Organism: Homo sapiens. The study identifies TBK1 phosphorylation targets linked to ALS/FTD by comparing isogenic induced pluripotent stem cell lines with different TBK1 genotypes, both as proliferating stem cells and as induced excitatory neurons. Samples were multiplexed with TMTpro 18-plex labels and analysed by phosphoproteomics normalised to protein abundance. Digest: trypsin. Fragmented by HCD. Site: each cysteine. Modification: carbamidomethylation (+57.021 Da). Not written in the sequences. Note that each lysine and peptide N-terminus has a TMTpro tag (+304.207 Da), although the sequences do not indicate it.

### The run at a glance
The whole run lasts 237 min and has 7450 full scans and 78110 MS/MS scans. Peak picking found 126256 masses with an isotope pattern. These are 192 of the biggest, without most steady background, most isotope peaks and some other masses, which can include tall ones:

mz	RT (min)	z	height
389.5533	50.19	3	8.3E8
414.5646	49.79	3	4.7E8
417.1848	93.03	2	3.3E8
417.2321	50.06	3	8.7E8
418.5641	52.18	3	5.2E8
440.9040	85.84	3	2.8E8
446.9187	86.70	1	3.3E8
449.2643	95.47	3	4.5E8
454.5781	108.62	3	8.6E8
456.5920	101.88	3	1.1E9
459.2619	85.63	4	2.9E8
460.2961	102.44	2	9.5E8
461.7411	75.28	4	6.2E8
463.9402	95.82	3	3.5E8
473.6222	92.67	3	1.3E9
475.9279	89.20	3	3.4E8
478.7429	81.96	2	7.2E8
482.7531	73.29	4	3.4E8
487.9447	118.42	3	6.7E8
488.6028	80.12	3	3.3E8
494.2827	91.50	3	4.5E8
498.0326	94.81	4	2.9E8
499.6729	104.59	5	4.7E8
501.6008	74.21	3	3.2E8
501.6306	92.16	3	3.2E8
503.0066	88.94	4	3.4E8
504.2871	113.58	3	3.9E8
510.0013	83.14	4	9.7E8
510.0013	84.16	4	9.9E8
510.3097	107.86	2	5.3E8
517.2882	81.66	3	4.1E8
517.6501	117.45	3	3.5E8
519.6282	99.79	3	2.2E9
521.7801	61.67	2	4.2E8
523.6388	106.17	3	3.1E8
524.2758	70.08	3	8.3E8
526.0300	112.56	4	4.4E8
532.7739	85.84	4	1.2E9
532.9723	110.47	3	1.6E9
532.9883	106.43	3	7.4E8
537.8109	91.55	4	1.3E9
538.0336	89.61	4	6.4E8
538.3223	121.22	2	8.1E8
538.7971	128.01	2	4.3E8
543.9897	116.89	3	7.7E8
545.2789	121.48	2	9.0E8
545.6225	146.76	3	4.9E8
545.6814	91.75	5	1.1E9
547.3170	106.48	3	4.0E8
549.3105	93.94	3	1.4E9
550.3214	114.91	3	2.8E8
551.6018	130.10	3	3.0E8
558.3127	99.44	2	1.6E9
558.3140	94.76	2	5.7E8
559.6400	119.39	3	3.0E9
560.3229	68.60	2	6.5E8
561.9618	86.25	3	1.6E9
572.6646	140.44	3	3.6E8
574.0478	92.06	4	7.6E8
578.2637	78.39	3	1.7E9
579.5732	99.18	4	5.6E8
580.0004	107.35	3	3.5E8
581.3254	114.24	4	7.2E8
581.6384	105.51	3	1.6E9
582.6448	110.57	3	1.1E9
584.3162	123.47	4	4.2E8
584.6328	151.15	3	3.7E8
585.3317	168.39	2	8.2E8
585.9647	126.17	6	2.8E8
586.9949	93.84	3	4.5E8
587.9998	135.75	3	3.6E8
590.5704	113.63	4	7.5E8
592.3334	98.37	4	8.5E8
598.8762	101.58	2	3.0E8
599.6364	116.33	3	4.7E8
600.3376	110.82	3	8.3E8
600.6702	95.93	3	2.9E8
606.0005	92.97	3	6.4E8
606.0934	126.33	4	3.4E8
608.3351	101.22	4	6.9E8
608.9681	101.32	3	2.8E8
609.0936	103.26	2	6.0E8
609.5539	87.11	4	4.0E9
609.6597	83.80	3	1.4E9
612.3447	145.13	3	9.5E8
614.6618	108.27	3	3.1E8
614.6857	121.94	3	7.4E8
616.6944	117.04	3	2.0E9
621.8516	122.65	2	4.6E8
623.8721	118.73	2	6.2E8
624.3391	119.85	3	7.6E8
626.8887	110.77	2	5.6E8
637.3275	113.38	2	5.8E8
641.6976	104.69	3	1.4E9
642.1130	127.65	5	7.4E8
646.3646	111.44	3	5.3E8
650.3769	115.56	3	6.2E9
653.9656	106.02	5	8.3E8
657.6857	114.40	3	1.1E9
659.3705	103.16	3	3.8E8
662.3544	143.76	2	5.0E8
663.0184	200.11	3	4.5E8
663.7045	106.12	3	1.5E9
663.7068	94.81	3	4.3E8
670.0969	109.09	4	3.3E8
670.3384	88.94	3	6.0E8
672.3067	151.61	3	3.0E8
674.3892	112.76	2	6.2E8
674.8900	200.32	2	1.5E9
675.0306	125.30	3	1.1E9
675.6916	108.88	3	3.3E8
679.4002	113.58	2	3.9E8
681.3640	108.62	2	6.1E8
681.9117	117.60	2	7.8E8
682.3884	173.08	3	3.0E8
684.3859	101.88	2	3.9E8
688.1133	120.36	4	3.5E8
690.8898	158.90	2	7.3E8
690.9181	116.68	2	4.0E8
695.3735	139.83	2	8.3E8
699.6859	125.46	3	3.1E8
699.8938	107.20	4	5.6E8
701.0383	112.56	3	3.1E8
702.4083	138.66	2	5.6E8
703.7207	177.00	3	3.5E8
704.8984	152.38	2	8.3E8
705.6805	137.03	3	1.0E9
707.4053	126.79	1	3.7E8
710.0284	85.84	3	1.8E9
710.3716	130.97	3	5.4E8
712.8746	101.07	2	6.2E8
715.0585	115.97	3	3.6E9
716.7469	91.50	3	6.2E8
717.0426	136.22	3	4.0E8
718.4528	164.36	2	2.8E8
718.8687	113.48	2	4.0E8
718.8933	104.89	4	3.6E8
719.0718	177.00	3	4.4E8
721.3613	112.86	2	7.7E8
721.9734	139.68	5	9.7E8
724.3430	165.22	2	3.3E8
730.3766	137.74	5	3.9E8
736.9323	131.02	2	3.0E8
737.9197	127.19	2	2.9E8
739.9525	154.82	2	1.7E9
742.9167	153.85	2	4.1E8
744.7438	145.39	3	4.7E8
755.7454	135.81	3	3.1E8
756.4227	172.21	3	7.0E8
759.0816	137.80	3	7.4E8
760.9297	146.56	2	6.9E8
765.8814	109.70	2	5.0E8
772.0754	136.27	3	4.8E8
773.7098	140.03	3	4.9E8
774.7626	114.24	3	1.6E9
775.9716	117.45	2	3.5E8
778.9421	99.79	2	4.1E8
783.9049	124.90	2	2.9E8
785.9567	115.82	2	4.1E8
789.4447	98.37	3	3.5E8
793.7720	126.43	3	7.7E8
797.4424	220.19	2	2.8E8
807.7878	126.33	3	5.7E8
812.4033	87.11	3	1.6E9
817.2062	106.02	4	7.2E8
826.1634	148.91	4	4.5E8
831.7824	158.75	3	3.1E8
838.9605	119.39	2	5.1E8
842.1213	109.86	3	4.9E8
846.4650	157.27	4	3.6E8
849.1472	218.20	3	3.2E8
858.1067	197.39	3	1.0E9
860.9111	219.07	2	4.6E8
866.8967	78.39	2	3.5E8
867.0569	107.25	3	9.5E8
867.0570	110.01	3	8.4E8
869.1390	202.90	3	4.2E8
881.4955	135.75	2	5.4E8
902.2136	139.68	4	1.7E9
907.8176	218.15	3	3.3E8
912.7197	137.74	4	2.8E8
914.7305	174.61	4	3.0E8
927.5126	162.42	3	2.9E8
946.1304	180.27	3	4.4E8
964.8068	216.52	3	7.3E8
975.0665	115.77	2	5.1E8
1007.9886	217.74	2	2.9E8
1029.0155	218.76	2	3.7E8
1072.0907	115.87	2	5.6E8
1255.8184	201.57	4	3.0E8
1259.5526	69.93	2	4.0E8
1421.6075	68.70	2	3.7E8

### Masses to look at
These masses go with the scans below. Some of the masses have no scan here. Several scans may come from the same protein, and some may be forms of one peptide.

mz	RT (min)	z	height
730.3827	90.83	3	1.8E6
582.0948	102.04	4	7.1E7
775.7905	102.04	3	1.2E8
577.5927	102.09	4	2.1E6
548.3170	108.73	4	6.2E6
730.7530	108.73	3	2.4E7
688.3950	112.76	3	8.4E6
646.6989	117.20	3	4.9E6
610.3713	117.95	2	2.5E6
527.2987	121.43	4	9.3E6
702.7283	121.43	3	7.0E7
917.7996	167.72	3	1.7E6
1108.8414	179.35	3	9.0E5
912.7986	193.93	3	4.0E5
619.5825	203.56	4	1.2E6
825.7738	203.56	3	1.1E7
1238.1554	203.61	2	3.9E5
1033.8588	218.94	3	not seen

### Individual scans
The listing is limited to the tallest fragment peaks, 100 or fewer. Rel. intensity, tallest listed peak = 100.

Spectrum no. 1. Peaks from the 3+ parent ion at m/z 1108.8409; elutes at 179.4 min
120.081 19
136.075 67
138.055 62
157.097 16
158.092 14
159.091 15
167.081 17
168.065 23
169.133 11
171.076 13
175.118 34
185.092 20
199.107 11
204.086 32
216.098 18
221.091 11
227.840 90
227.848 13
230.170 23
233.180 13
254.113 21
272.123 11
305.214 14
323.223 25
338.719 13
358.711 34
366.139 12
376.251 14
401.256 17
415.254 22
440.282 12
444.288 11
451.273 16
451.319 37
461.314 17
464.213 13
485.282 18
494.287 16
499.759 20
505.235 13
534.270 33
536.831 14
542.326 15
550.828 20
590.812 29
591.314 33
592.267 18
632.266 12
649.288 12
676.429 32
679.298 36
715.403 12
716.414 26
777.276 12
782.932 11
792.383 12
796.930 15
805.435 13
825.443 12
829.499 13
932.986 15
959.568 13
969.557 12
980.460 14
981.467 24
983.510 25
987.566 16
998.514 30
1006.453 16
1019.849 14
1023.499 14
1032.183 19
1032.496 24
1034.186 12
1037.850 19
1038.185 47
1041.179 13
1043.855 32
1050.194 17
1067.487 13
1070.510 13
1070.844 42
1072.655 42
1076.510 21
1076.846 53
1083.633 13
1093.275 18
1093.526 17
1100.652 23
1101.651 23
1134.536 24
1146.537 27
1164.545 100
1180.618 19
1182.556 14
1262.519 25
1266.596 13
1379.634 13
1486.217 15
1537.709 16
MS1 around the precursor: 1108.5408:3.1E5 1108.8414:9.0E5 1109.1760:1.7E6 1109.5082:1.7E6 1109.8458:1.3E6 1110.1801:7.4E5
Annotated peaks: 136.075 (immonium Y); 158.092 (y1-NH3); 159.091 (immonium W); 175.118 (y1); 254.113 (int PSS-H2O); 272.123 (int PSS); 305.214 (cleaved tag); 358.711 (b3-H3PO4^2); 415.254 (b4-H3PO4^2); 461.314 (b1); 494.287 (b6-H3PO4^2); 499.759 (b5^2); 505.235 (y5-H3PO4); 534.270 (b6-H2O^2); 550.828 (b7-H3PO4^2); 590.812 (b7-H2O^2); 591.314 (b7-H2O^2 13C); 592.267 (y6-H3PO4); 679.298 (y7-H3PO4); 716.414 (b3-H3PO4); 777.276 (y7); 792.383 (y8-H3PO4); 829.499 (b4-H3PO4); 980.460 (y10-H3PO4); 981.467 (b15^2); 987.566 (b6-H3PO4); 998.514 (b5); 1067.487 (y11-H3PO4); 1100.652 (b7-H3PO4); 1101.651 (b7-H3PO4 13C); 1164.545 (y12-H3PO4); 1180.618 (b7-H2O); 1262.519 (y12); 1379.634 (y14-H3PO4); 1537.709 (y16-H3PO4)
Proposed sequence: RWS(ph)LASLPSSGYGTNTPSSTLSSSSSS(ph)R (prob. 0.30); RWS(ph)LASLPSSGYGTNTPSSTLSSSS(ph)SSR (prob. 0.25); RWS(ph)LASLPSSGYGTNTPSSTLSSSSS(ph)SR (prob. 0.20); RWS(ph)LASLPSSGYGTNTPSSTLSSS(ph)SSSR (prob. 0.20)
The doubt is over which residue is modified.

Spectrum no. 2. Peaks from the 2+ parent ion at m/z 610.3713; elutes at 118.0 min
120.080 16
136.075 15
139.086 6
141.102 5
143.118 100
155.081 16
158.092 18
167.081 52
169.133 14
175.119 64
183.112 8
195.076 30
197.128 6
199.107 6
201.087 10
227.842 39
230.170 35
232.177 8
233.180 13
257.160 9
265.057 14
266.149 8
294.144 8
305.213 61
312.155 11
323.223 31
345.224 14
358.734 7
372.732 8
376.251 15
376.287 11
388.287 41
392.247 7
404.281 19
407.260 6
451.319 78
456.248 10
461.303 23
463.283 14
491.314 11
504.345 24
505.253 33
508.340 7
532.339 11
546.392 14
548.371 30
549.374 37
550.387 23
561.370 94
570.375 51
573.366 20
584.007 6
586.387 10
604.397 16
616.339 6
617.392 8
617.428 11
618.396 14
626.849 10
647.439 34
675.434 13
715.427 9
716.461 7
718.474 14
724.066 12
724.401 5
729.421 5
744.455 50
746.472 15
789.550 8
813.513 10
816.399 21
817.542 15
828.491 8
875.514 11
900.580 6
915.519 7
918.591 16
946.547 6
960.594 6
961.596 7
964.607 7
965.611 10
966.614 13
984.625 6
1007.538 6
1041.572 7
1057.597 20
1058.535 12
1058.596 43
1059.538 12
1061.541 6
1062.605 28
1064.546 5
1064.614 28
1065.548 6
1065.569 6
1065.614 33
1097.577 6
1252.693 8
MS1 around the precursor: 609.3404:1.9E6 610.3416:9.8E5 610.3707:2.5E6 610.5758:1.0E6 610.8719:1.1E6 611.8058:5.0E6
Annotated peaks: 158.092 (y1-NH3); 175.119 (y1); 257.160 (y2-NH3); 305.213 (cleaved tag); 345.224 (y3); 392.247 (b1); 491.314 (b2); 586.387 (b3-H2O); 604.397 (b3); 616.339 (y6); 647.439 (a4); 675.434 (b4); 718.474 (a5); 729.421 (y7); 746.472 (b5); 828.491 (y8); 875.514 (b6); 946.547 (b7)
Proposed sequence: SVLAAEAVR (prob. 0.90)

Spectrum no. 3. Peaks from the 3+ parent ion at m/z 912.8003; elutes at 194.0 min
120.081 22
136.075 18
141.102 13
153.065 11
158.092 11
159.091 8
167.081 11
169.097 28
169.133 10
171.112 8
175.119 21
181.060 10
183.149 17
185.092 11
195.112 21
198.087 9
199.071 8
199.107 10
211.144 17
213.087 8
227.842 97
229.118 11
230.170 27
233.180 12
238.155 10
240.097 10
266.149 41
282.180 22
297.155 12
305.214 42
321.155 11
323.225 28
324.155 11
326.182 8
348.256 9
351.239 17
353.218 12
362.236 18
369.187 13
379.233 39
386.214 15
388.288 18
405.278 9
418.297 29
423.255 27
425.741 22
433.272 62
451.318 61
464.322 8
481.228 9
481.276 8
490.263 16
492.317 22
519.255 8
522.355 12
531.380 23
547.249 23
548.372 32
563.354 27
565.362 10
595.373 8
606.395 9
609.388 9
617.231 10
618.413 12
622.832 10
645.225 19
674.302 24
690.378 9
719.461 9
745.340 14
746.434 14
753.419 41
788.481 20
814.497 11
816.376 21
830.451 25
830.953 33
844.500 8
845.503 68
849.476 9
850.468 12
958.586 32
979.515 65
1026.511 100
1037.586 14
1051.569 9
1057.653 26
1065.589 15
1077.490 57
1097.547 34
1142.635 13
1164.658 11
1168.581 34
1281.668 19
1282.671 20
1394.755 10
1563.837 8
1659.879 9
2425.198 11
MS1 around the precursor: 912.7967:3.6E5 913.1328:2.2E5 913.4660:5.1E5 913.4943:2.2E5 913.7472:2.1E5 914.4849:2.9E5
Annotated peaks: 158.092 (y1-NH3); 175.119 (y1); 266.149 (int APP); 282.180 (int PAL); 305.214 (cleaved tag); 324.155 (int PEP); 353.218 (int LAAP); 362.236 (b1); 369.187 (y4-NH3); 379.233 (int PPAL); 386.214 (y4); 405.278 (a2); 433.272 (b2); 481.276 (int PLAAGA); 492.317 (int PPALL); 563.354 (int PPALLA); 645.225 (int PPGS(ph)PE); 674.302 (y7); 745.340 (y8); 753.419 (b6-H3PO4); 816.376 (y9); 830.451 (y18^2); 830.953 (y18^2 13C); 850.468 (b7-H3PO4); 979.515 (b8-H3PO4); 1026.511 (y11); 1077.490 (b8); 1097.547 (y12); 1168.581 (y13); 1281.668 (y14); 1282.671 (y14 13C); 1394.755 (y15)
Proposed sequence: GAPPGS(ph)PEPPALLAAPLAAGACPGGR (prob. 0.99)

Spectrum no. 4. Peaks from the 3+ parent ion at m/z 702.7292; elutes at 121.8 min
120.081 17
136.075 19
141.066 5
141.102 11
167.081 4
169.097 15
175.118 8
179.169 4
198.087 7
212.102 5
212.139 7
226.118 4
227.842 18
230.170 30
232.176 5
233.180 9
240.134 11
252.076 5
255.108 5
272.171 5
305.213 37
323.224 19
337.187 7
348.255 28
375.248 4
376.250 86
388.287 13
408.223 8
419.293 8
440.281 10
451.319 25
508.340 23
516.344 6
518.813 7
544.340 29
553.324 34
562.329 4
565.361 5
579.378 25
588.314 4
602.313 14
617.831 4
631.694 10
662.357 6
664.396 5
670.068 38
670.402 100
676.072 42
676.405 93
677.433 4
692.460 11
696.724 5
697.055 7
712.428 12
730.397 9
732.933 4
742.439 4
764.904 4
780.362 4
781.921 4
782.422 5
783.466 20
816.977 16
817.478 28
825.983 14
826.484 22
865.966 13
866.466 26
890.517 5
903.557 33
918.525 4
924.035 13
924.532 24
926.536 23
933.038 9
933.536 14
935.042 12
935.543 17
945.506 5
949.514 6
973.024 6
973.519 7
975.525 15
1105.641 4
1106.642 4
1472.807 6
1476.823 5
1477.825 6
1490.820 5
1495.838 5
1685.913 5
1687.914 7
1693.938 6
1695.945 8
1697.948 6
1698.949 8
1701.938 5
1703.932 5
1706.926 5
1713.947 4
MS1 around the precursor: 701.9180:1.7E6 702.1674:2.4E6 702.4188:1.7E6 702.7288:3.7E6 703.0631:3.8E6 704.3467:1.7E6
Annotated peaks: 240.134 (int APA); 305.213 (cleaved tag); 337.187 (int PAPA); 348.255 (a1); 376.250 (b1); 408.223 (int PAPAA); 451.319 (y1); 508.340 (y2); 516.344 (a3); 518.813 (b8^2); 544.340 (b3); 553.324 (b9-H3PO4^2); 579.378 (y3); 602.313 (b9^2); 662.357 (y9^2); 670.068 (p-H3PO4^3); 692.460 (y4); 696.724 (p-H2O^3); 697.055 (p-NH3^3); 712.428 (b5); 732.933 (y12-H3PO4^2); 781.921 (y12^2); 782.422 (y12^2 13C); 783.466 (b6); 816.977 (y14-H3PO4^2); 817.478 (y14-H3PO4^2 13C); 865.966 (y14^2); 866.466 (y14^2 13C); 903.557 (y6); 1105.641 (b9-H3PO4); 1106.642 (b9-H3PO4 13C)
Proposed sequence: APAPAAPRS(ph)PNLAGK (prob. 0.99)

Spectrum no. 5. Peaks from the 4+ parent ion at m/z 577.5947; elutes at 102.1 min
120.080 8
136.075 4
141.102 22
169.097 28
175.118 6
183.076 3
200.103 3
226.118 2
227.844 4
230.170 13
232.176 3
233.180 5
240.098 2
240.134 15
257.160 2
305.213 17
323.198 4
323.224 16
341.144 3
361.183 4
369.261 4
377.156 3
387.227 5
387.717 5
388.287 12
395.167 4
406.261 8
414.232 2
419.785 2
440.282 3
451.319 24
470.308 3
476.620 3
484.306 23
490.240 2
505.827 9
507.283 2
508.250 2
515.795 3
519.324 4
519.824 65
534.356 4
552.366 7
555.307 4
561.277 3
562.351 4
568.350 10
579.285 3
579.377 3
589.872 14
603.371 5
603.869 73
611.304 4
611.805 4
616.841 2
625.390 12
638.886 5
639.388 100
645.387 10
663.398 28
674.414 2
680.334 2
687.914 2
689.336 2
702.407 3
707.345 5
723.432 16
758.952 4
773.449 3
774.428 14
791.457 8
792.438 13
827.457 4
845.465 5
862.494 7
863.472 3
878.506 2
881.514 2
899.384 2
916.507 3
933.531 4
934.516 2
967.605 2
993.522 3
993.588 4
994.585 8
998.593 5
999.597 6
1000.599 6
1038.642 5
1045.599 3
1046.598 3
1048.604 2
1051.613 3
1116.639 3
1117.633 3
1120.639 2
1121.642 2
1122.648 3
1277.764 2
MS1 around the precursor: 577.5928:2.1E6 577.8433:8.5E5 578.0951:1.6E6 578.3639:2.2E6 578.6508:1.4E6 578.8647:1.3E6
Annotated peaks: 141.102 (int AP-CO); 169.097 (int AP); 200.103 (int AQ); 240.098 (int QE(-h2o)); 240.134 (int APA); 305.213 (cleaved tag); 323.198 (y3-H2O^2); 341.144 (int QE(-h2o)T); 369.261 (b1^2); 387.227 (y4-H2O^2); 387.717 (y4-NH3^2); 419.785 (b2^2); 451.319 (y1); 484.306 (b3^2); 507.283 (y7-NH3^2); 515.795 (y7^2); 519.824 (b4^2); 534.356 (y2-H2O); 552.366 (y2); 568.350 (b5^2); 603.869 (b6^2); 639.388 (b7^2); 645.387 (y3-H2O); 663.398 (y3); 687.914 (b8^2); 723.432 (b9^2); 758.952 (b10^2); 773.449 (y4-H2O); 774.428 (y4-NH3); 791.457 (y4); 845.465 (y5-NH3); 862.494 (y5); 916.507 (y6-NH3); 933.531 (y6); 967.605 (b3); 1038.642 (b4); 1277.764 (b7)
Proposed sequence: KTEAPAAPAAQE(-h2o)TK (prob. 0.80); KTEAPAAPAAQET(-h2o)K (prob. 0.10)
The doubt is over which residue is modified.

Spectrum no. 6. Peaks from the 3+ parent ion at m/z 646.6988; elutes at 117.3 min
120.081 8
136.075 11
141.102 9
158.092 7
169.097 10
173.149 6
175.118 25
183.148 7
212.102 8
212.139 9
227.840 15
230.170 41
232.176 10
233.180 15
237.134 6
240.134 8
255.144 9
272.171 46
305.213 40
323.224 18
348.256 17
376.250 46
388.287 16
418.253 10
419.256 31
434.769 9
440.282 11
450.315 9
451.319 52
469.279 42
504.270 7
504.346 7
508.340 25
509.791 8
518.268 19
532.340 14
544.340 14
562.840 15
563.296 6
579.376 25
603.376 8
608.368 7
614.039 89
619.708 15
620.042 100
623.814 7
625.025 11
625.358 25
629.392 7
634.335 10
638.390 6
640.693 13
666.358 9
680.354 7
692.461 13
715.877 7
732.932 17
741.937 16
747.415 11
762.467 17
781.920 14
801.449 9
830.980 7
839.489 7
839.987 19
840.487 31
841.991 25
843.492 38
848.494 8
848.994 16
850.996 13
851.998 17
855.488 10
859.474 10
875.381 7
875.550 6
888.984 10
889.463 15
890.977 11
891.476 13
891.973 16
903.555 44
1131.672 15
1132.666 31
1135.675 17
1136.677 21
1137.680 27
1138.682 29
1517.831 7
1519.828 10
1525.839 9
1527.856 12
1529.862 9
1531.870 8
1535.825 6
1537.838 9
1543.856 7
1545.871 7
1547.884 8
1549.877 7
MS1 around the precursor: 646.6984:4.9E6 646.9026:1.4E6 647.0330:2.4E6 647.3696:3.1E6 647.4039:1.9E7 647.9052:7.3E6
Relative to scan 4, the neutral mass is about 168.09 Da lighter. Recurring here: scan 4's b1, b3, y1, y2, y3, y4, y6 and y12^2. Moved by the same mass, divided by the ion's charge: scan 4's b8^2 to 434.769 (b6^2 here), b9^2 to 518.268 (b7^2 here).
Annotated peaks: 240.134 (int PAA); 305.213 (cleaved tag); 348.256 (a1); 376.250 (b1); 434.769 (b6^2); 451.319 (y1); 469.279 (b7-H3PO4^2); 508.340 (y2); 518.268 (b7^2); 544.340 (b3); 579.376 (y3); 614.039 (p-H3PO4^3); 623.814 (b9^2); 640.693 (p-H2O^3); 680.354 (b10^2); 692.461 (y4); 715.877 (b11^2); 732.932 (y12-H3PO4^2); 781.920 (y12^2); 903.555 (y6)
Proposed sequence: APAAPRS(ph)PNLAGK (prob. 0.99)

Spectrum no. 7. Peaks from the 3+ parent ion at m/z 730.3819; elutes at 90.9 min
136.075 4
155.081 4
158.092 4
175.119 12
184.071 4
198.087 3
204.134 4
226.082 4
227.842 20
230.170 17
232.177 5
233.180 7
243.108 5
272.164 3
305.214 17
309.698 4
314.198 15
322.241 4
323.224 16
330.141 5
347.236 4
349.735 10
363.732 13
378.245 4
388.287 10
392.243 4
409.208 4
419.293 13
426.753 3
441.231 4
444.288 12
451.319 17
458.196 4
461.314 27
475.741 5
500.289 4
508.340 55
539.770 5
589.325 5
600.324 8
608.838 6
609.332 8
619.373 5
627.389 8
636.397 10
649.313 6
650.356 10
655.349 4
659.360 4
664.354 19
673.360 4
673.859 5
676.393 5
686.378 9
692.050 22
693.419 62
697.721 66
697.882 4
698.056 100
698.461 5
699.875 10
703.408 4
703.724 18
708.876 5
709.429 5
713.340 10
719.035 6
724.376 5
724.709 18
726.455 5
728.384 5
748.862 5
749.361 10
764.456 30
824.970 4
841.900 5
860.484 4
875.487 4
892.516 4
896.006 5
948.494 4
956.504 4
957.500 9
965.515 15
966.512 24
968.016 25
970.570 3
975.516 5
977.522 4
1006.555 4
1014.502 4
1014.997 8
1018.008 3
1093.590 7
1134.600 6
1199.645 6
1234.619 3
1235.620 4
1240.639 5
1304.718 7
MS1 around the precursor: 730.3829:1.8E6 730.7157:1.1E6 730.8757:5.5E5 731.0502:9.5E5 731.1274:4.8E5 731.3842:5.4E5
Annotated peaks: 243.108 (int NQ); 305.214 (cleaved tag); 314.198 (b3-H3PO4^2); 330.141 (int QSN); 363.732 (b4-H3PO4^2); 392.243 (b5-H3PO4^2); 441.231 (b5^2); 451.319 (y1); 458.196 (int QSNQ); 461.314 (b1); 475.741 (b6-H2O^2); 508.340 (y2); 539.770 (b7-H2O^2); 600.324 (b9-H3PO4^2); 619.373 (y3-NH3); 627.389 (b3-H3PO4); 636.397 (y3); 649.313 (b9^2); 664.354 (b10-H3PO4^2); 676.393 (y4-NH3); 693.419 (y4); 697.721 (p-H3PO4^3); 698.056 (p-H3PO4^3 13C); 699.875 (b11-H3PO4^2); 713.340 (b10^2); 724.376 (p-H2O^3); 724.709 (p-NH3^3); 726.455 (b4-H3PO4); 728.384 (b12-H3PO4^2); 748.862 (b11^2); 764.456 (y5); 875.487 (y6-NH3); 892.516 (y6); 1006.555 (y7); 1093.590 (y8); 1199.645 (b9-H3PO4)
Proposed sequence: RPS(ph)VGSQSNQAGQGK (prob. 0.99)

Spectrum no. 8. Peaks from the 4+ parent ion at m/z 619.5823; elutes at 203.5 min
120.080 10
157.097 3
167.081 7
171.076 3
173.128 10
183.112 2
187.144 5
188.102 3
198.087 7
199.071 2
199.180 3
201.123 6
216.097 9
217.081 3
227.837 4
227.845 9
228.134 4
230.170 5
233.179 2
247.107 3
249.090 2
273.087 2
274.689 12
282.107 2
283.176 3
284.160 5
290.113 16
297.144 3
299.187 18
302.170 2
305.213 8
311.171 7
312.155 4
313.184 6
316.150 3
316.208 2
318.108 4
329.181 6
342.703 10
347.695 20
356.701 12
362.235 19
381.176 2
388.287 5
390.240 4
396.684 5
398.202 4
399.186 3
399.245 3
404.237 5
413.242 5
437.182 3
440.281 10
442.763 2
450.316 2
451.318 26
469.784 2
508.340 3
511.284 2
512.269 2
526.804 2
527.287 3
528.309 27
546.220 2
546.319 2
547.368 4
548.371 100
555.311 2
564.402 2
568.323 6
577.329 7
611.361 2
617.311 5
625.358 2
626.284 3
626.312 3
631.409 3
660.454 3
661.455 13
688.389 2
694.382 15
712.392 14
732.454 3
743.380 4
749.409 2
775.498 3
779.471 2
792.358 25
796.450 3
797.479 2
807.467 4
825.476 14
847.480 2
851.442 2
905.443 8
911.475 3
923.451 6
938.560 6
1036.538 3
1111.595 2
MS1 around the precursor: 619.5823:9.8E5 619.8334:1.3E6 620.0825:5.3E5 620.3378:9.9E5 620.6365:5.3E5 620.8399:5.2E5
Annotated peaks: 173.128 (int SL-CO); 183.112 (int SL-H2O); 188.102 (int NT-CO); 198.087 (int NT-H2O); 199.071 (int DT-H2O); 201.123 (int SL); 216.097 (int NT); 217.081 (int DT); 228.134 (int LN); 249.090 (int TM(ox)); 274.689 (y2^2); 284.160 (int TIS-H2O); 302.170 (int TIS); 305.213 (cleaved tag); 311.171 (int LNT-H2O); 316.150 (int SLD); 329.181 (int LNT); 362.235 (b1); 451.318 (y1); 528.309 (b3-H3PO4); 548.371 (y2); 625.358 (b4-H3PO4); 626.284 (b3); 631.409 (y3-CH4SO); 712.392 (b5-H3PO4); 732.454 (y4-CH4SO); 792.358 (b5-H2O); 796.450 (y4); 825.476 (b6-H3PO4); 847.480 (y5-CH4SO); 905.443 (b6-H2O); 911.475 (y5); 923.451 (b6); 938.560 (b7-H3PO4); 1036.538 (b7); 1111.595 (y7)
Proposed sequence: GPS(ph)PSLLNTISLDTM(ox)PK (prob. 0.99)

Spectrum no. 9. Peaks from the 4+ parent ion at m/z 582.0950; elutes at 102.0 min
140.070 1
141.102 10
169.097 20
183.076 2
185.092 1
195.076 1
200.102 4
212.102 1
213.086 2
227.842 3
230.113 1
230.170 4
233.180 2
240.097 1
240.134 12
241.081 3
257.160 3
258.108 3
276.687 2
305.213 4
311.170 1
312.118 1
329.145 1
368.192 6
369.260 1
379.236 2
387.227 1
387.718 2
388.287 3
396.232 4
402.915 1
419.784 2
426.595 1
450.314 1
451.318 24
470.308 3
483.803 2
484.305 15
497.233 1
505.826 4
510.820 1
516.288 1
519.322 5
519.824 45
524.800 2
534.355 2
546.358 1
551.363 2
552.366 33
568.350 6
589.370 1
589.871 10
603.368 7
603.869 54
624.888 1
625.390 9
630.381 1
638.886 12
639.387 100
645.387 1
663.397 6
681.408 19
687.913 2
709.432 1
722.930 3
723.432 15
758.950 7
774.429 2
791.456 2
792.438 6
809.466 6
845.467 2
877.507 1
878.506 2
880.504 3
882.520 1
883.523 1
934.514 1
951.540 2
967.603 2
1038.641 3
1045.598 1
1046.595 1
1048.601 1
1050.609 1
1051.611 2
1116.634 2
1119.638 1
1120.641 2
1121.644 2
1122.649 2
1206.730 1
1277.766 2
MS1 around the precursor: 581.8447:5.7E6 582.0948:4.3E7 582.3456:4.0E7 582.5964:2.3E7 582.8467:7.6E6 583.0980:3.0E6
Annotated peaks: 141.102 (int AP-CO); 169.097 (int AP); 200.102 (int AQ); 230.113 (int QE-CO); 240.097 (int QE-H2O); 240.134 (int APA); 258.108 (int QE); 276.687 (y2^2); 305.213 (cleaved tag); 311.170 (int APAA); 329.145 (int AQE); 368.192 (int PAAQ); 369.260 (b1^2); 396.232 (y4-H2O^2); 419.784 (b2^2); 451.318 (y1); 484.305 (b3^2); 497.233 (int PAAQE); 510.820 (b4-H2O^2); 516.288 (y7-NH3^2); 519.824 (b4^2); 524.800 (y7^2); 534.355 (y2-H2O); 552.366 (y2); 568.350 (b5^2); 603.869 (b6^2); 630.381 (b7-H2O^2); 639.387 (b7^2); 663.397 (y3-H2O); 681.408 (y3); 687.913 (b8^2); 723.432 (b9^2); 758.950 (b10^2); 791.456 (y4-H2O); 792.438 (y4-NH3); 809.466 (y4); 880.504 (y5); 934.514 (y6-NH3); 951.540 (y6); 967.603 (b3); 1038.641 (b4); 1048.601 (y7); 1119.638 (y8); 1206.730 (b6); 1277.766 (b7)
Proposed sequence: KTEAPAAPAAQETK (prob. 0.99)

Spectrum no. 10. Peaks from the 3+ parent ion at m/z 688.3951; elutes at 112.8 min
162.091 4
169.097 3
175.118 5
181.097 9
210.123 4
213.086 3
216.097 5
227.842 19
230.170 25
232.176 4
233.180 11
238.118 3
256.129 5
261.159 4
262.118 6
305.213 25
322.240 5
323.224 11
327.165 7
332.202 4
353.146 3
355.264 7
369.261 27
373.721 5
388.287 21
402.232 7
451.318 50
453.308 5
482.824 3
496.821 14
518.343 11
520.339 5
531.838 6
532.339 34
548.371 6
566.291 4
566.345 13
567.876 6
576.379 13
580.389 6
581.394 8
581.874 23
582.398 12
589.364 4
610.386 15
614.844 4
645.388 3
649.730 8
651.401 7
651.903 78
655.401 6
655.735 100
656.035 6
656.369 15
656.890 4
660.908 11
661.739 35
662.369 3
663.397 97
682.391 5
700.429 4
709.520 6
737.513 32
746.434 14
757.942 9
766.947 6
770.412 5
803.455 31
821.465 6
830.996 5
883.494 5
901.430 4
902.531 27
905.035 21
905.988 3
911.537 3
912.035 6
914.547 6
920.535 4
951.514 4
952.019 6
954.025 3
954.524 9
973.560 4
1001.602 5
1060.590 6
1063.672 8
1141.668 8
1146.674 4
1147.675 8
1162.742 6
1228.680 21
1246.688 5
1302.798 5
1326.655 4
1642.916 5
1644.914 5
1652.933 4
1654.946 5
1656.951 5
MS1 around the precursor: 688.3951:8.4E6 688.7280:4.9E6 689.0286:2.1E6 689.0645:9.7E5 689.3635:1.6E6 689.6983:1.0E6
Annotated peaks: 169.097 (int PA); 213.086 (int PD); 238.118 (int PAS-H2O); 256.129 (int PAS); 305.213 (cleaved tag); 327.165 (int PASA); 332.202 (y3^2); 369.261 (b1^2); 373.721 (y4-H3PO4^2); 402.232 (y5-H3PO4^2); 451.318 (y1); 453.308 (b3^2); 496.821 (b4^2); 532.339 (b5^2); 566.345 (y2); 581.874 (b6^2); 610.386 (b7^2); 614.844 (y10-H3PO4^2); 645.388 (y3-H2O); 651.903 (b8-H3PO4^2); 655.735 (p-H3PO4^3); 663.397 (y3); 682.391 (p-H2O^3); 700.429 (b9-H3PO4^2); 709.520 (a1); 737.513 (b1); 746.434 (y4-H3PO4); 757.942 (b10-H3PO4^2); 803.455 (y5-H3PO4); 901.430 (y5); 902.531 (y6-H3PO4); 973.560 (y7-H3PO4); 1060.590 (y8-H3PO4); 1063.672 (b5); 1162.742 (b6); 1228.680 (y10-H3PO4); 1302.798 (b8-H3PO4); 1326.655 (y10)
Proposed sequence: KPASAVGT(ph)PDK (prob. 0.99)

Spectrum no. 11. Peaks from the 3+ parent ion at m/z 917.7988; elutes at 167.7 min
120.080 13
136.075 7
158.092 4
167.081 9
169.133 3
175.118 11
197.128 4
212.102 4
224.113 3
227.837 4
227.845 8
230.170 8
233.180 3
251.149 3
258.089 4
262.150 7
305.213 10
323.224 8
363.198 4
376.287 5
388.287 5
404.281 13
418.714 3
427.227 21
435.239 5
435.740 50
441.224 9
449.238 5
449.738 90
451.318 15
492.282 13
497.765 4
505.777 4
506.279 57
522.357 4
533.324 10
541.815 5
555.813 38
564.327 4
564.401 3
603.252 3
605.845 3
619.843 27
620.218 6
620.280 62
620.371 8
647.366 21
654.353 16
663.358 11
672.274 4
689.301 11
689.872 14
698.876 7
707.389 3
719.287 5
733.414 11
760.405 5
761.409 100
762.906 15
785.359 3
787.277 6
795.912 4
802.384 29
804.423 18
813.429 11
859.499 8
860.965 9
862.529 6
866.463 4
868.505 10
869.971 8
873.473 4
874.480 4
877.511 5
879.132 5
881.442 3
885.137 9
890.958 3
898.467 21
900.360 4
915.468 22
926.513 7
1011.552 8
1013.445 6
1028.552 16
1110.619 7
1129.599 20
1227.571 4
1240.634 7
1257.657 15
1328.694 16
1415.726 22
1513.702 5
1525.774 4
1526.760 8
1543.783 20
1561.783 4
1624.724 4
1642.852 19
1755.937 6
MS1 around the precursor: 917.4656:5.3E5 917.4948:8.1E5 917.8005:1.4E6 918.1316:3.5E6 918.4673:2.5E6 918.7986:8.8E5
Annotated peaks: 158.092 (y1-NH3); 175.118 (y1); 251.149 (int HL); 258.089 (int PC); 262.150 (y2); 305.213 (cleaved tag); 363.198 (y3); 376.287 (a1); 404.281 (b1); 441.224 (b5-NH3^2); 449.738 (b5^2); 497.765 (b6-NH3^2); 506.279 (b6^2); 533.324 (b2); 555.813 (b7^2); 603.252 (y5-NH3); 619.843 (b8^2); 620.280 (y5); 647.366 (b3); 654.353 (b9-H2O^2); 663.358 (b9^2); 689.301 (y6-H3PO4); 689.872 (b10-H2O^2); 698.876 (b10^2); 733.414 (a4); 761.409 (b4); 762.906 (b11^2); 787.277 (y6); 802.384 (y7-H3PO4); 804.423 (b12-H2O^2); 813.429 (b12^2); 860.965 (b13-H2O^2); 869.971 (b13^2); 881.442 (b5-NH3); 885.137 (p-H3PO4^3); 898.467 (b5); 900.360 (y7); 915.468 (y8-H3PO4); 926.513 (b14^2); 1011.552 (b6); 1013.445 (y8); 1028.552 (y9-H3PO4); 1110.619 (b7); 1129.599 (y10-H3PO4); 1227.571 (y10); 1257.657 (y11-H3PO4); 1328.694 (y12-H3PO4); 1415.726 (y13-H3PO4); 1513.702 (y13); 1543.783 (y14-H3PO4); 1624.724 (y14-NH3); 1642.852 (y15-H3PO4); 1755.937 (y16-H3PO4)
Proposed sequence: VENNHLVQSAQTLLLS(ph)PCTSR (prob. 0.99)

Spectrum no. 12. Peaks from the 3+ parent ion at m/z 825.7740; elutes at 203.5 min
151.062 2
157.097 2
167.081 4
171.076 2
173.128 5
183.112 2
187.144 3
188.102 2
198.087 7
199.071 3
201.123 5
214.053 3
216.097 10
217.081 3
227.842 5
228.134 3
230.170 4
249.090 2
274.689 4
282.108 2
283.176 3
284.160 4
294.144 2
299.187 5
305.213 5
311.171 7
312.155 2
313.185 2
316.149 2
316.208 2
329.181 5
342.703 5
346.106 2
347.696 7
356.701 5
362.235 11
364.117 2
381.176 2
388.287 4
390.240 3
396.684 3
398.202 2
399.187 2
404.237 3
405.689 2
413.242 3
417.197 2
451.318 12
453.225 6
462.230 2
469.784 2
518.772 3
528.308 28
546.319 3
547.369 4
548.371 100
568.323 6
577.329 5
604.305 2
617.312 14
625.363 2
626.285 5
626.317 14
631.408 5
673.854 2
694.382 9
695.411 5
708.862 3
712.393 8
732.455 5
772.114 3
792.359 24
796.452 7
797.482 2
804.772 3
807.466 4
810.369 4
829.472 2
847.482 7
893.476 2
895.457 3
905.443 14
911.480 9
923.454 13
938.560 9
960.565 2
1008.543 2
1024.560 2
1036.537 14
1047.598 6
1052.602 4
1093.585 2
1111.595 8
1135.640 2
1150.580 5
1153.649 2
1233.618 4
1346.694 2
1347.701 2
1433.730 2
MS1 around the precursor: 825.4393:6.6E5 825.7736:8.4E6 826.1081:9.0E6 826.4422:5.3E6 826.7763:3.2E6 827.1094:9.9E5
The same neutral mass as scan 8, in a different charge state and at about the same time. Recurring here: scan 8's b6, b7, y1, y2, y2^2, y4, y5 and y7.
Annotated peaks: 173.128 (int SL-CO); 183.112 (int SL-H2O); 188.102 (int NT-CO); 198.087 (int NT-H2O); 199.071 (int DT-H2O); 201.123 (int SL); 216.097 (int NT); 217.081 (int DT); 228.134 (int LN); 249.090 (int TM(ox)); 274.689 (y2^2); 305.213 (cleaved tag); 311.171 (int LNT-H2O); 316.149 (int SLD); 329.181 (int LNT); 346.106 (int DTM(ox)-H2O); 362.235 (b1); 364.117 (int DTM(ox)); 417.197 (int SLDT); 451.318 (y1); 528.308 (b3-H3PO4); 548.371 (y2); 625.363 (b4-H3PO4); 626.285 (b3); 631.408 (y3-CH4SO); 695.411 (y3); 712.393 (b5-H3PO4); 732.455 (y4-CH4SO); 792.359 (b5-H2O); 796.452 (y4); 810.369 (b5); 847.482 (y5-CH4SO); 893.476 (y5-H2O); 895.457 (a6); 905.443 (b6-H2O); 911.480 (y5); 923.454 (b6); 938.560 (b7-H3PO4); 960.565 (y6-CH4SO); 1008.543 (y16-H3PO4^2); 1024.560 (y6); 1036.537 (b7); 1047.598 (y7-CH4SO); 1052.602 (b8-H3PO4); 1093.585 (y7-H2O); 1111.595 (y7); 1150.580 (b8); 1153.649 (b9-H3PO4); 1233.618 (b9-H2O); 1346.694 (b10-H2O); 1347.701 (b10-H2O 13C); 1433.730 (b11-H2O)
Proposed sequence: GPS(ph)PSLLNTISLDTM(ox)PK (prob. 0.99)

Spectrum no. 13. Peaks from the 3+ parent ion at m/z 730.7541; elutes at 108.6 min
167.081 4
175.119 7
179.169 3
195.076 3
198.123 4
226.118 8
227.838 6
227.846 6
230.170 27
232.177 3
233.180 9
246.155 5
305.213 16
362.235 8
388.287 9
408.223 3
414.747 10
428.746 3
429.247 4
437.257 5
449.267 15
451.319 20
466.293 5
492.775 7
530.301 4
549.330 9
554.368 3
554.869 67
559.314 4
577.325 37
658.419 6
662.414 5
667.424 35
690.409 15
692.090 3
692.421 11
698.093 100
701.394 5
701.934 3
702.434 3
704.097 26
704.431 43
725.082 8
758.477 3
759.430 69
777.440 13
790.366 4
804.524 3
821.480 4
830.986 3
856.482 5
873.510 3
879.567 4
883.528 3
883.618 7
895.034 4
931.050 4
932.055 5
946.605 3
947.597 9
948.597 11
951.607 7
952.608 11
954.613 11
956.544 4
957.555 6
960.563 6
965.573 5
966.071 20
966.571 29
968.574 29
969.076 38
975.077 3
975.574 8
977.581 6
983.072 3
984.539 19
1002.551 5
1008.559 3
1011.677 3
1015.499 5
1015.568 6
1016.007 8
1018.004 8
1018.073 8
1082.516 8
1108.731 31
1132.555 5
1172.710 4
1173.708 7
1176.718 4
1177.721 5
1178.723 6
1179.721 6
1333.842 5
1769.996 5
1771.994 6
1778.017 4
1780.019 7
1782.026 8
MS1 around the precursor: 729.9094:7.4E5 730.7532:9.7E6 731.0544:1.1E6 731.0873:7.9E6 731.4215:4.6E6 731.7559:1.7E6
Annotated peaks: 198.123 (int PQ-CO); 226.118 (int PQ); 305.213 (cleaved tag); 362.235 (b1); 449.267 (b2); 451.319 (y1); 549.330 (a3); 554.869 (y4^2); 559.314 (b3-H2O); 577.325 (b3); 658.419 (int PQK); 662.414 (a4); 667.424 (y6^2); 690.409 (b4); 698.093 (p-H3PO4^3); 701.934 (y7-H3PO4^2); 702.434 (y7-H3PO4^2 13C); 725.082 (p-NH3^3); 758.477 (y8-H3PO4^2); 759.430 (b5-H3PO4); 821.480 (b10-H3PO4^2); 856.482 (b6-H3PO4); 883.528 (int PQPQK); 883.618 (y2); 984.539 (b7-H3PO4); 1011.677 (y3); 1082.516 (b7); 1108.731 (y4); 1333.842 (y6)
Proposed sequence: GSQLS(ph)PQPQKK (prob. 0.99)

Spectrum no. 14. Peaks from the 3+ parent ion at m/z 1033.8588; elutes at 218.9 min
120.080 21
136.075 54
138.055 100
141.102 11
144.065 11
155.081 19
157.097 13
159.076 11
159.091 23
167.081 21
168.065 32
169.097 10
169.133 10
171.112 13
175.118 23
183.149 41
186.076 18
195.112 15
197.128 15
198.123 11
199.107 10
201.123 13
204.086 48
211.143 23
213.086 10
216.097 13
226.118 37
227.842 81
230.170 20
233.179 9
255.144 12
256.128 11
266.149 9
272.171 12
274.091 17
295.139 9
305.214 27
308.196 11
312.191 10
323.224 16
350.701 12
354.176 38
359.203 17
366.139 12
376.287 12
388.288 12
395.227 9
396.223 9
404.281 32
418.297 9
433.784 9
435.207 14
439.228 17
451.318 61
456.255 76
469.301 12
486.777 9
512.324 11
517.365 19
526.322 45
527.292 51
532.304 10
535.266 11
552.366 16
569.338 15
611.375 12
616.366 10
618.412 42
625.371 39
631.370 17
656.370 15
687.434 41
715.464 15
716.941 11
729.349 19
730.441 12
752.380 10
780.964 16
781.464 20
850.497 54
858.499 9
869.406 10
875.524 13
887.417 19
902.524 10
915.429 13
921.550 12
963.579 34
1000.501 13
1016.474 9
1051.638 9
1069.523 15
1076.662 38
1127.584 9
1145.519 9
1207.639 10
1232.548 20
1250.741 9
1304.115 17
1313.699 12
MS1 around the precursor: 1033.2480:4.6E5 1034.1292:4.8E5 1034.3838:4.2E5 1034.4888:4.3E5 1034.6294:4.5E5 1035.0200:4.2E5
Annotated peaks: 175.118 (y1); 255.144 (y2-NH3); 272.171 (y2); 305.214 (cleaved tag); 359.203 (y3); 532.304 (b3-H3PO4); 569.338 (y5); 631.370 (b4-H3PO4); 656.370 (y6); 729.349 (b4); 869.406 (b6-H2O); 887.417 (b6); 902.524 (b7-H3PO4); 1000.501 (b7); 1069.523 (b8-H2O); 1127.584 (y11); 1207.639 (y13-CH4SO); 1313.699 (b10)
Proposed sequence: SAS(ph)VSALSLIITADDGSGGPLM(ox)SPLSPR (prob. 0.70); S(ph)ASVSALSLIITADDGSGGPLM(ox)SPLSPR (prob. 0.15)
The doubt is over which residue is modified.

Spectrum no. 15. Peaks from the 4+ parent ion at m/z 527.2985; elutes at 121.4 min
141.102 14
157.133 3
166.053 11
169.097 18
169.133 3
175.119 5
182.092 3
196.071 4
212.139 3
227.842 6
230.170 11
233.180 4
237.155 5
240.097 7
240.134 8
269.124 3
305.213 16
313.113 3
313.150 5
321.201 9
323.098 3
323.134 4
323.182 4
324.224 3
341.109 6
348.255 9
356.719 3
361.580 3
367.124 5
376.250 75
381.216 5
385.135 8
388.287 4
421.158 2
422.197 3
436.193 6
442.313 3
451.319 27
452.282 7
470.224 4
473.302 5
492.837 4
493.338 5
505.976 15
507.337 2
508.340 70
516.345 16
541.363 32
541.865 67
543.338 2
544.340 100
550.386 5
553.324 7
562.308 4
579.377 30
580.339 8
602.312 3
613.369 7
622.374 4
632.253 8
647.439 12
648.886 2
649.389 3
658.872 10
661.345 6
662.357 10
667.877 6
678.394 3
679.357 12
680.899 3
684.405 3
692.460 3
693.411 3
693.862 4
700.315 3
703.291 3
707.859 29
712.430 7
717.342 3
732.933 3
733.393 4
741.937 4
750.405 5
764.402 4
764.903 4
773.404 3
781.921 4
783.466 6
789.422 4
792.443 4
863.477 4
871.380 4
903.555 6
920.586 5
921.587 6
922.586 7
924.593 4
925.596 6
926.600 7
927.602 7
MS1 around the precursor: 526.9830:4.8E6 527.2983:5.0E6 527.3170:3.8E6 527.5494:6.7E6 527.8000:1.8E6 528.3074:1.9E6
Same neutral mass as scan 4, in a different charge state and at about the same time. The peaks in common include that scan's b9^2, y1, y2, y3, y4, y6, y9^2 and y12^2.
Annotated peaks: 141.102 (int PA-CO); 169.097 (int PA); 240.134 (int APA); 305.213 (cleaved tag); 348.255 (a1); 376.250 (b1); 421.158 (int PRS(ph)); 451.319 (y1); 452.282 (y6^2); 473.302 (b2); 508.340 (y2); 516.345 (a3); 544.340 (b3); 553.324 (b9-H3PO4^2); 579.377 (y3); 602.312 (b9^2); 613.369 (y9-H3PO4^2); 632.253 (int PRS(ph)PN); 648.886 (y10-H3PO4^2); 649.389 (y10-H3PO4^2 13C); 658.872 (b11-H3PO4^2); 662.357 (y9^2); 684.405 (y11-H3PO4^2); 692.460 (y4); 707.859 (b11^2); 712.430 (b5); 732.933 (y12-H3PO4^2); 733.393 (y11^2); 764.402 (b12^2); 764.903 (b12^2 13C); 773.404 (y12-NH3^2); 781.921 (y12^2); 783.466 (b6); 903.555 (y6)
Proposed sequence: APAPAAPRS(ph)PNLAGK (prob. 0.99)

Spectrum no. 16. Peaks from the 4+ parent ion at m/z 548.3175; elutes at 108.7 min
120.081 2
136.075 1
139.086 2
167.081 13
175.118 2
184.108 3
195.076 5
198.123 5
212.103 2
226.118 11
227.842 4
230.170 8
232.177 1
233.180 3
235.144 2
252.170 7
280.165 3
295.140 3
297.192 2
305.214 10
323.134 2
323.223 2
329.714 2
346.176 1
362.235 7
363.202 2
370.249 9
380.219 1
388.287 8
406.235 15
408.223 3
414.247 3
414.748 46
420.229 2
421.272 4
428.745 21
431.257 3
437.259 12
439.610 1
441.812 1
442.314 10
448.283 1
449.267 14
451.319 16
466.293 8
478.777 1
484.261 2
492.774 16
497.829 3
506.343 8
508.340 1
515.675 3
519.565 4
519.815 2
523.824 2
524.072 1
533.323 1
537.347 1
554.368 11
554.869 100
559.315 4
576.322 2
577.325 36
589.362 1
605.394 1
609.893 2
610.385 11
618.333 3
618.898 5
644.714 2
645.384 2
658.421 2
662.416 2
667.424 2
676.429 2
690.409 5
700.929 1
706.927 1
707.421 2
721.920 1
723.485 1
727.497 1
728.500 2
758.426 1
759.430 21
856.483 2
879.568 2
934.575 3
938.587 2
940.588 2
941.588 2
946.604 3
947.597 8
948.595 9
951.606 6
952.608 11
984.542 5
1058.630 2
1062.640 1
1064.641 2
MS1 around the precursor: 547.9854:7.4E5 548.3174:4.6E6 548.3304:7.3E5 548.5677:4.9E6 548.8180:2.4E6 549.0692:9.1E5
Same neutral mass as scan 13, in a different charge state and at about the same time. Recurring here: scan 13's b1, b2, b3, b4, y1, y4^2 and y6^2.
Annotated peaks: 198.123 (int PQ-CO); 226.118 (int PQ); 305.214 (cleaved tag); 362.235 (b1); 370.249 (y4^3); 421.272 (a2); 431.257 (b2-H2O); 442.314 (y2^2); 449.267 (b2); 451.319 (y1); 497.829 (y3-NH3^2); 506.343 (y3^2); 523.824 (p-H3PO4^4); 524.072 (p-H3PO4^4 13C); 554.869 (y4^2); 559.315 (b3-H2O); 577.325 (b3); 610.385 (y5-NH3^2); 618.898 (y5^2); 658.421 (int PQK); 662.416 (a4); 667.424 (y6^2); 690.409 (b4); 759.430 (b5-H3PO4); 856.483 (b6-H3PO4); 984.542 (b7-H3PO4)
Proposed sequence: GSQLS(ph)PQPQKK (prob. 0.99)

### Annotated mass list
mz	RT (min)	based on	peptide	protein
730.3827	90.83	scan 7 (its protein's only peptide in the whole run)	RPS(ph)VGSQSNQAGQGK	PHF8 (rests on one peptide)
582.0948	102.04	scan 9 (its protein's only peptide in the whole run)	KTEAPAAPAAQETK	BASP1 (rests on one peptide)
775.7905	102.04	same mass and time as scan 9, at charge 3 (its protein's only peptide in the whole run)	KTEAPAAPAAQETK	BASP1 (rests on one peptide)
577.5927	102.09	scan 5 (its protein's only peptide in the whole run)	KTEAPAAPAAQE(-h2o)TK (site uncertain)	BASP1 (rests on one peptide)
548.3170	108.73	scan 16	GSQLS(ph)PQPQKK	ALPK3
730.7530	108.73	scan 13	GSQLS(ph)PQPQKK	ALPK3
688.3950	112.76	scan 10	KPASAVGT(ph)PDK	ALPK3
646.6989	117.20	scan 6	APAAPRS(ph)PNLAGK	MTCL1
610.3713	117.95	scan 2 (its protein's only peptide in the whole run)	SVLAAEAVR	APAF1 (rests on one peptide)
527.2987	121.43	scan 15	APAPAAPRS(ph)PNLAGK	MTCL1
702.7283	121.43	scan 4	APAPAAPRS(ph)PNLAGK	MTCL1
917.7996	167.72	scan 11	VENNHLVQSAQTLLLS(ph)PCTSR	ALPK3
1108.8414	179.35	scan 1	RWS(ph)LASLPSSGYGTNTPSSTLSSSSSS(ph)R (site uncertain)	MAST3
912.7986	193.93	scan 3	GAPPGS(ph)PEPPALLAAPLAAGACPGGR	MTCL1
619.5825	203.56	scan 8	GPS(ph)PSLLNTISLDTM(ox)PK	MAST3
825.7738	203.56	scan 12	GPS(ph)PSLLNTISLDTM(ox)PK	MAST3
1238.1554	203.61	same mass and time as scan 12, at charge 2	GPS(ph)PSLLNTISLDTM(ox)PK	MAST3
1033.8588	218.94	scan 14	SAS(ph)VSALSLIITADDGSGGPLM(ox)SPLSPR (site uncertain)	MAST3

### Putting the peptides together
- Scans 1, 8, 12 and 14: 3 peptides of Microtubule-associated serine/threonine-protein kinase 3 (MAST3, O60307). These scans cover residues 83-110, 772-788 and 896-923 of its 1309 residues.
- Scans 3, 4, 6 and 15: 3 peptides of Microtubule cross-linking factor 1 (MTCL1, Q9Y4B5). These scans cover residues 69-83 and 258-283 of its 1905 residues.
- Scans 10, 11, 13 and 16: 3 peptides of Alpha-protein kinase 3 (ALPK3, Q96L96). These scans cover residues 388-398, 1018-1038 and 1649-1659 of its 1705 residues.